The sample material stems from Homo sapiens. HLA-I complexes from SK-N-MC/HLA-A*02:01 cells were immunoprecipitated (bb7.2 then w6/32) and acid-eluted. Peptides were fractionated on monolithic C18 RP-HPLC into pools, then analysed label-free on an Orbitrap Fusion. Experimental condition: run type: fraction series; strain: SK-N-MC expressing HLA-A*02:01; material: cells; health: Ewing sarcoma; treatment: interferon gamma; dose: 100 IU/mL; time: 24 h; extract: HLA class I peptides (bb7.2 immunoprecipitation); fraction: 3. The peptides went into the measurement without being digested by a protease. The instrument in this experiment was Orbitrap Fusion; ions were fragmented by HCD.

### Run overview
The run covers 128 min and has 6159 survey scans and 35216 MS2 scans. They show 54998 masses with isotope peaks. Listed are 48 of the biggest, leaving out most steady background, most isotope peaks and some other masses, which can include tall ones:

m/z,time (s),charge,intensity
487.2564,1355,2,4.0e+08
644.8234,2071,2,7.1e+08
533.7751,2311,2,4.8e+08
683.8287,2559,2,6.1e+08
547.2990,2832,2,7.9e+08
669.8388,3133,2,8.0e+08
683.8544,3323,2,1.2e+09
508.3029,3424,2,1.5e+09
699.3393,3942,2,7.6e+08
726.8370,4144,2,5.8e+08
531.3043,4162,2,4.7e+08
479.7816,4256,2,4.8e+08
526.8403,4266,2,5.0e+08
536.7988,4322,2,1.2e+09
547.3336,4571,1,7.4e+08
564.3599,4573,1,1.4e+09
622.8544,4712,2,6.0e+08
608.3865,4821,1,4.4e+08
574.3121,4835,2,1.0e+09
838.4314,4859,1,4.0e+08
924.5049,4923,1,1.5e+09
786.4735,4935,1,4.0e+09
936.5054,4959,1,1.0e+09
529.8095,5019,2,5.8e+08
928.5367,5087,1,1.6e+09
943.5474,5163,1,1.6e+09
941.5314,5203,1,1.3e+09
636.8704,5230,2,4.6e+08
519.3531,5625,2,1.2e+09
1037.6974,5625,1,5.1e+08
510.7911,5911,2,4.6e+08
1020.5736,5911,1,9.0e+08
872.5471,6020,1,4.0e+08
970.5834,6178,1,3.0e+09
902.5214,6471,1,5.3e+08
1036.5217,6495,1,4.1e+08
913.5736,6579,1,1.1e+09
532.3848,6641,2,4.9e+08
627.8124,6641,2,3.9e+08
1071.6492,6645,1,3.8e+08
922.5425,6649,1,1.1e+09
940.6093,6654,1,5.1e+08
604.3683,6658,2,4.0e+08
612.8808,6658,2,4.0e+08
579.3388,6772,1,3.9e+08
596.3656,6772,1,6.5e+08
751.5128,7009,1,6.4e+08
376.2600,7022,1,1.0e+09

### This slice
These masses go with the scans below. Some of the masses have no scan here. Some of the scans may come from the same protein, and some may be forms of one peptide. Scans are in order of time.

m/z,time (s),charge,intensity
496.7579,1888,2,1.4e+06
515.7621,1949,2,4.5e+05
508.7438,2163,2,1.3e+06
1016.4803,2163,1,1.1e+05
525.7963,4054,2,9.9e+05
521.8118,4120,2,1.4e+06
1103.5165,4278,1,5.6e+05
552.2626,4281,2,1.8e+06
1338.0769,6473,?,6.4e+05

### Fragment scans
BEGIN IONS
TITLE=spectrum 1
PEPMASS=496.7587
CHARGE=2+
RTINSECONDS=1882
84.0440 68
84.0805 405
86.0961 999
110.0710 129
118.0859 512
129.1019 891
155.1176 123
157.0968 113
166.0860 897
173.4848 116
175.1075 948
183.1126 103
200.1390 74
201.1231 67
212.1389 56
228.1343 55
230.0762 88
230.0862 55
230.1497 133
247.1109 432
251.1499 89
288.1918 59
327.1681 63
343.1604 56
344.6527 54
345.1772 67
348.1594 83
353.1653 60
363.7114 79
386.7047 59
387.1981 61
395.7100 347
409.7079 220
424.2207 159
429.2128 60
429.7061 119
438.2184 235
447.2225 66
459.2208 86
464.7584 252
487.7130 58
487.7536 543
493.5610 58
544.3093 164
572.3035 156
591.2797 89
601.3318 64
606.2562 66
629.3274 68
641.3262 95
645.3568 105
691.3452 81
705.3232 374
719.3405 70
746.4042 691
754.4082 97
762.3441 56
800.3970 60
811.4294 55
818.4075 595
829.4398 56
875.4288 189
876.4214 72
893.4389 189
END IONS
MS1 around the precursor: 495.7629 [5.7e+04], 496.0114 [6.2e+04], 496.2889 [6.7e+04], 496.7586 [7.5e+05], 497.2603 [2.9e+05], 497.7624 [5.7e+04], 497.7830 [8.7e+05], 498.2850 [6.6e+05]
Candidates:
- VM[+15.9949]TKDNIGV, probability 0.99
Fragment annotation:
- 118.0859: y(1)+ +V
- 175.1075: y(2)+ +G
- 288.1918: y(3)+ +I
- 645.3568: y(6)+ +KDN
- 746.4042: y(7)+ +T
- 893.4389: y(8)+ +M[+15.9949]
- 447.2225: y(8)++
- 247.1109: b(2)+ +VM[+15.9949]
- 348.1594: b(3)+ +T
- 591.2797: b(5)+ +KD
- 705.3232: b(6)+ +N
- 353.1653: b(6)++
- 818.4075: b(7)+ +I
- 409.7079: b(7)++
- 875.4288: b(8)+ +G
- 438.2184: b(8)++
- 157.0968: y(2)-H2O+
- 829.4398: y(8)-CH4SO+
- 183.1126: b(2)-CH4SO+
- 641.3262: b(6)-CH4SO+
- 344.6527: b(6)-NH3++
- 754.4082: b(7)-CH4SO+
- 800.3970: b(7)-H2O+
- 811.4294: b(8)-CH4SO+
- 429.2128: b(8)-H2O++
- 429.7061: b(8)-NH3++
- 464.7584: precursor-CH4SO++
- 487.7536: precursor-H2O++
- 200.1390: int(NI-CO)
- 212.1389: int(TK-H2O)
- 228.1343: int(NI)
- 230.0762: int(DN)
- 230.1497: int(TK)
- 327.1681: int(TKD-H2O)
- 343.1604: int(DNI)
- 345.1772: int(TKD)
- 459.2208: int(TKDN)
- 84.0805: imm(K-NH3)
- 86.0961: imm(L/I)

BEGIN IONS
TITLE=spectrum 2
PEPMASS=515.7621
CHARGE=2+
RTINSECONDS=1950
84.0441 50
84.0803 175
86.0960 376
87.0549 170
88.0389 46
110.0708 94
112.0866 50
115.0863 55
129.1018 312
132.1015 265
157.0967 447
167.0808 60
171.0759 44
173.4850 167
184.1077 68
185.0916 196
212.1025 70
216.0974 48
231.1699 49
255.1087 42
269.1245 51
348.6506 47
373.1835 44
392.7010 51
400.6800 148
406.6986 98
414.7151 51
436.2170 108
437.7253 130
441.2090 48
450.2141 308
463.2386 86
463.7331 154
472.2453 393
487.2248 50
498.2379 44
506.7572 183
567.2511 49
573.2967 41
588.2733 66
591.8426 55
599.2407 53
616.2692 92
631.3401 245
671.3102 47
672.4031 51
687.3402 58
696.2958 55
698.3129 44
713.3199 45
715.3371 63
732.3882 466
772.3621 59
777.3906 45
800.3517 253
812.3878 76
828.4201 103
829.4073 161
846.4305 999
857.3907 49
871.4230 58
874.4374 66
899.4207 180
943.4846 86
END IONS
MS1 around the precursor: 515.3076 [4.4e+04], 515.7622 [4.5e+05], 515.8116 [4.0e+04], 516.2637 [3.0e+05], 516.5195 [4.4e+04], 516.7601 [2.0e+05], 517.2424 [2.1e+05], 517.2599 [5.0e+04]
Candidates:
- SPNTDREVL, probability 0.95
Fragment annotation:
- 132.1015: y(1)+ +L
- 231.1699: y(2)+ +V
- 631.3401: y(5)+ +DRE
- 732.3882: y(6)+ +T
- 846.4305: y(7)+ +N
- 943.4846: y(8)+ +P
- 472.2453: y(8)++
- 185.0916: b(2)+ +SP
- 671.3102: b(6)+
- 800.3517: b(7)+ +E
- 400.6800: b(7)++
- 899.4207: b(8)+ +V
- 450.2141: b(8)++
- 828.4201: y(7)-H2O+
- 829.4073: y(7)-NH3+
- 414.7151: y(7)-H2O++
- 463.2386: y(8)-H2O++
- 463.7331: y(8)-NH3++
- 167.0808: b(2)-H2O+
- 441.2090: b(8)-H2O++
- 157.0967: a(2)+
- 772.3621: a(7)+
- 871.4230: a(8)+
- 506.7572: precursor-H2O++
- 184.1077: int(PN-CO)
- 212.1025: int(PN)
- 216.0974: int(NT)
- 373.1835: int(TDR)
- 487.2248: int(NTDR)
- 713.3199: int(PNTDRE)
- 84.0441: imm(E-H2O)
- 86.0960: imm(L/I)
- 87.0549: imm(N)
- 88.0389: imm(D)
- 112.0866: imm(R-NH3)

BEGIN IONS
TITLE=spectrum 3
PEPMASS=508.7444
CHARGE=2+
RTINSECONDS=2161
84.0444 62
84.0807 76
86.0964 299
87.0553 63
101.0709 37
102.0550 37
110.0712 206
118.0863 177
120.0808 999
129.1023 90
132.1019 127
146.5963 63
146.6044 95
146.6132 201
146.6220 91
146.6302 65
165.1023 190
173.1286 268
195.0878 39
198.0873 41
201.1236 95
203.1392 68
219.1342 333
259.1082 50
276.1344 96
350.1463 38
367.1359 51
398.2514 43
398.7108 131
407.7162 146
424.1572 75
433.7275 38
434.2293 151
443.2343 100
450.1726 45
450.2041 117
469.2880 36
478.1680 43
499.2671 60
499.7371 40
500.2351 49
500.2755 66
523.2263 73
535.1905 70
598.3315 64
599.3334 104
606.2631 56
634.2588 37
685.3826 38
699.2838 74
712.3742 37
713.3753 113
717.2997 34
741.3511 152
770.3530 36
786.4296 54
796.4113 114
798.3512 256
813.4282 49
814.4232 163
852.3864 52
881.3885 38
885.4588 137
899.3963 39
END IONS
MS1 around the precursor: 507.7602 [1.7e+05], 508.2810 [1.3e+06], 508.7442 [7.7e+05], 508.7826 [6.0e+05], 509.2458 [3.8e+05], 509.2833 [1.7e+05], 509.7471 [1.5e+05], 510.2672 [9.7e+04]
Candidates:
- FQDNHGVTV, probability 0.99
Fragment annotation:
- 118.0863: y(1)+ +V
- 219.1342: y(2)+ +T
- 741.3511: y(7)+
- 276.1344: b(2)+ +FQ
- 699.2838: b(6)+
- 350.1463: b(6)++
- 798.3512: b(7)+ +V
- 899.3963: b(8)+ +T
- 450.2041: b(8)++
- 201.1236: y(2)-H2O+
- 852.3864: y(8)-NH3+
- 259.1082: b(2)-NH3+
- 881.3885: b(8)-H2O+
- 770.3530: a(7)+
- 499.7371: precursor-H2O++
- 500.2351: precursor-NH3++
- 195.0878: int(HG)
- 367.1359: int(DNH)
- 424.1572: int(DNHG)
- 84.0444: imm(Q-NH3)
- 87.0553: imm(N)
- 101.0709: imm(Q)
- 110.0712: imm(H)
- 120.0808: imm(F)
Likely interfering peptide: RLQAENTAL, charge 2, m/z 508.28; its peaks: y(1)+ 132.1019, y(2)+ 203.1392, b(3)+ 398.2514, b(4)+ 469.2880, b(5)+ 598.3315, b(6)+ 712.3742

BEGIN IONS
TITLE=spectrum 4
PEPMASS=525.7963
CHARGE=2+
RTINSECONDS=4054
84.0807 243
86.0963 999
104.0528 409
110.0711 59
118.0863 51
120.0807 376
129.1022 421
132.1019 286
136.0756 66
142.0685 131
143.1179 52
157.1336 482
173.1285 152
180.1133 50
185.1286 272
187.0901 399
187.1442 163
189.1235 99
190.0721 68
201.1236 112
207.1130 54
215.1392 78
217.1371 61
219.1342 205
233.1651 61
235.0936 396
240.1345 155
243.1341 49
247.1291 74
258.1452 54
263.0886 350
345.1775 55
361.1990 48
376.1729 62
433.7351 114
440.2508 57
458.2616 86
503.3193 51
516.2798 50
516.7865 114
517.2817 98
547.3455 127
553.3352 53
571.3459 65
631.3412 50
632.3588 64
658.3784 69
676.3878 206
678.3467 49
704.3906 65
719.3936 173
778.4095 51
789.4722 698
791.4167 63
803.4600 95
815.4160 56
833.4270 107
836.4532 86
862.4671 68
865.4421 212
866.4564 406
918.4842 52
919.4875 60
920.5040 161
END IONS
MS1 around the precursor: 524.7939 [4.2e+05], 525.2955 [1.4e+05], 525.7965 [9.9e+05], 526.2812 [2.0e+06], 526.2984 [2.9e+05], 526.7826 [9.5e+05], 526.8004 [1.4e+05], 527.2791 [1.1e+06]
Candidates:
- ALFSEKSVGL, probability 0.99
Fragment annotation:
- 132.1019: y(1)+ +L
- 189.1235: y(2)+ +G
- 503.3193: y(5)+ +KSV
- 632.3588: y(6)+ +E
- 719.3936: y(7)+ +S
- 866.4564: y(8)+ +F
- 433.7351: y(8)++
- 185.1286: b(2)+ +AL
- 862.4671: b(8)+
- 919.4875: b(9)+ +G
- 157.1336: a(2)+
- 516.7865: precursor-H2O++
- 517.2817: precursor-NH3++
- 345.1775: int(SEK)
- 84.0807: imm(K-NH3)
- 86.0963: imm(L/I)
- 120.0807: imm(F)

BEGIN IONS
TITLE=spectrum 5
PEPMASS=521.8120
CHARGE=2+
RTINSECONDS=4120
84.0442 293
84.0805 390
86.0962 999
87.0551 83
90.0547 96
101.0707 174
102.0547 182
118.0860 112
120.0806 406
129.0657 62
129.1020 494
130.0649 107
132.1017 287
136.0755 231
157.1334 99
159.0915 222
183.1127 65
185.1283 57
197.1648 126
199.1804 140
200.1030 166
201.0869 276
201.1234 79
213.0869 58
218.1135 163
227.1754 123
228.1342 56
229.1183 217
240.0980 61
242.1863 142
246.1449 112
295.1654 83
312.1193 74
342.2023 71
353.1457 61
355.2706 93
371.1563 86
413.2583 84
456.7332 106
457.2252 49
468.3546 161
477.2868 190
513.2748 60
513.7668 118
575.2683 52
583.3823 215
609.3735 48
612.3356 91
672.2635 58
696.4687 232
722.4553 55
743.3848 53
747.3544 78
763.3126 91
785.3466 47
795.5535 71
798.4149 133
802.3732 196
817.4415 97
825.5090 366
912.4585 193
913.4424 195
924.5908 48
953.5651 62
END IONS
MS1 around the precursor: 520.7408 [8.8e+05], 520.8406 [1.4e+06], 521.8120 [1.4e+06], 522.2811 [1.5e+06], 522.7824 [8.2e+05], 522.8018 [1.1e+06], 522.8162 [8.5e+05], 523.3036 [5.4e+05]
Candidates:
- KILLDLEQA, probability 0.99
Fragment annotation:
- 90.0547: y(1)+ +A
- 218.1135: y(2)+ +Q
- 575.2683: y(5)+ +DLE
- 242.1863: b(2)+ +KI
- 355.2706: b(3)+ +L
- 468.3546: b(4)+ +L
- 583.3823: b(5)+ +D
- 696.4687: b(6)+ +L
- 825.5090: b(7)+ +E
- 413.2583: b(7)++
- 953.5651: b(8)+ +Q
- 477.2868: b(8)++
- 200.1030: y(2)-H2O+
- 201.0869: y(2)-NH3+
- 342.2023: int(LLD)
- 84.0442: imm(E-H2O)
- 84.0805: imm(K-NH3)
- 86.0962: imm(L/I)
- 101.0707: imm(Q)
- 102.0547: imm(E)
Likely interfering peptide: KLPDGTWNL, charge 2, m/z 522.28; its peaks: y(1)+ 132.1017, y(2)+ 246.1449, b(6)+ 612.3356, b(7)+ 798.4149, y(7)+ 802.3732, b(8)+ 912.4585

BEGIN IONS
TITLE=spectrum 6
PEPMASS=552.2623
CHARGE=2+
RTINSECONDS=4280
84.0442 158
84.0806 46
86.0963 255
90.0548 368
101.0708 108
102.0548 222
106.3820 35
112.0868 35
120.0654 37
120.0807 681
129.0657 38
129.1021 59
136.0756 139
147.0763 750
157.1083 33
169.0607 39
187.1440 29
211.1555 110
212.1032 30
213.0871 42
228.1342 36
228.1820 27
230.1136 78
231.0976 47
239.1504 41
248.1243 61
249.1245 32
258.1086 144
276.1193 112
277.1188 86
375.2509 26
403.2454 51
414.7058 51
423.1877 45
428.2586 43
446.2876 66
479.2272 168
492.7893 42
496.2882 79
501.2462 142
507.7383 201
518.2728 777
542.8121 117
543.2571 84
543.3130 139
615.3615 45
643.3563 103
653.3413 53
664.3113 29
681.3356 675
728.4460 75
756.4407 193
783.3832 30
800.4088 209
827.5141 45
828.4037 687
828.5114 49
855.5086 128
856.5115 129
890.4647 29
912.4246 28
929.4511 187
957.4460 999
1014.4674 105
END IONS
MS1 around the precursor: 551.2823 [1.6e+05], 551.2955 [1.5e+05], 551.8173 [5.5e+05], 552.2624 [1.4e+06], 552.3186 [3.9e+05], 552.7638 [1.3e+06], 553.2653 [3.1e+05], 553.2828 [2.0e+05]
Candidates:
- RVFDYFEGA, probability 0.99
Fragment annotation:
- 90.0548: y(1)+ +A
- 147.0763: y(2)+ +G
- 276.1193: y(3)+ +E
- 423.1877: y(4)+ +F
- 403.2454: b(3)+ +RVF
- 518.2728: b(4)+ +D
- 681.3356: b(5)+ +Y
- 828.4037: b(6)+ +F
- 414.7058: b(6)++
- 957.4460: b(7)+ +E
- 479.2272: b(7)++
- 1014.4674: b(8)+ +G
- 507.7383: b(8)++
- 129.0657: y(2)-H2O+
- 258.1086: y(3)-H2O+
- 239.1504: b(2)-NH3+
- 501.2462: b(4)-NH3+
- 664.3113: b(5)-NH3+
- 228.1820: a(2)+
- 375.2509: a(3)+
- 653.3413: a(5)+
- 800.4088: a(6)+
- 929.4511: a(7)+
- 543.2571: precursor-H2O++
- 249.1245: int(FE-CO)
- 277.1188: int(FE)
- 84.0442: imm(E-H2O)
- 102.0548: imm(E)
- 112.0868: imm(R-NH3)
- 120.0807: imm(F)
- 136.0756: imm(Y)
Likely interfering peptide: RLPEFIVQT, charge 2, m/z 551.82; its peaks: y(1)+ 120.0654, y(2)+ 248.1243, b(4)+ 496.2882, b(5)+ 643.3563, b(6)+ 756.4407, b(7)+ 855.5086

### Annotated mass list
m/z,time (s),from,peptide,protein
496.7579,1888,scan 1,VM[+15.9949]TKDNIGV,CNOT6L (or a close relative)
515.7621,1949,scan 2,SPNTDREVL,CUL7
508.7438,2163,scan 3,FQDNHGVTV,TIAM2
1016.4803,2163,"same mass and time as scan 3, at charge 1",FQDNHGVTV,TIAM2
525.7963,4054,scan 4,ALFSEKSVGL,TIAM2
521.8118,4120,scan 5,KILLDLEQA,CUL7
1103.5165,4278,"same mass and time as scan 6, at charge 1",RVFDYFEGA,SCAF8
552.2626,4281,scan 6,RVFDYFEGA,SCAF8
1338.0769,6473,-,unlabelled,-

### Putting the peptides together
- Scans 2 and 5: 2 peptides of Cullin-7 (CUL7, Q14999). These scans cover residues 633-641 and 717-725 of its 1698 residues.
- Scans 3 and 4: 2 peptides of Rho guanine nucleotide exchange factor TIAM2 (TIAM2, Q8IVF5). These scans cover residues 816-824 and 959-968 of its 1701 residues.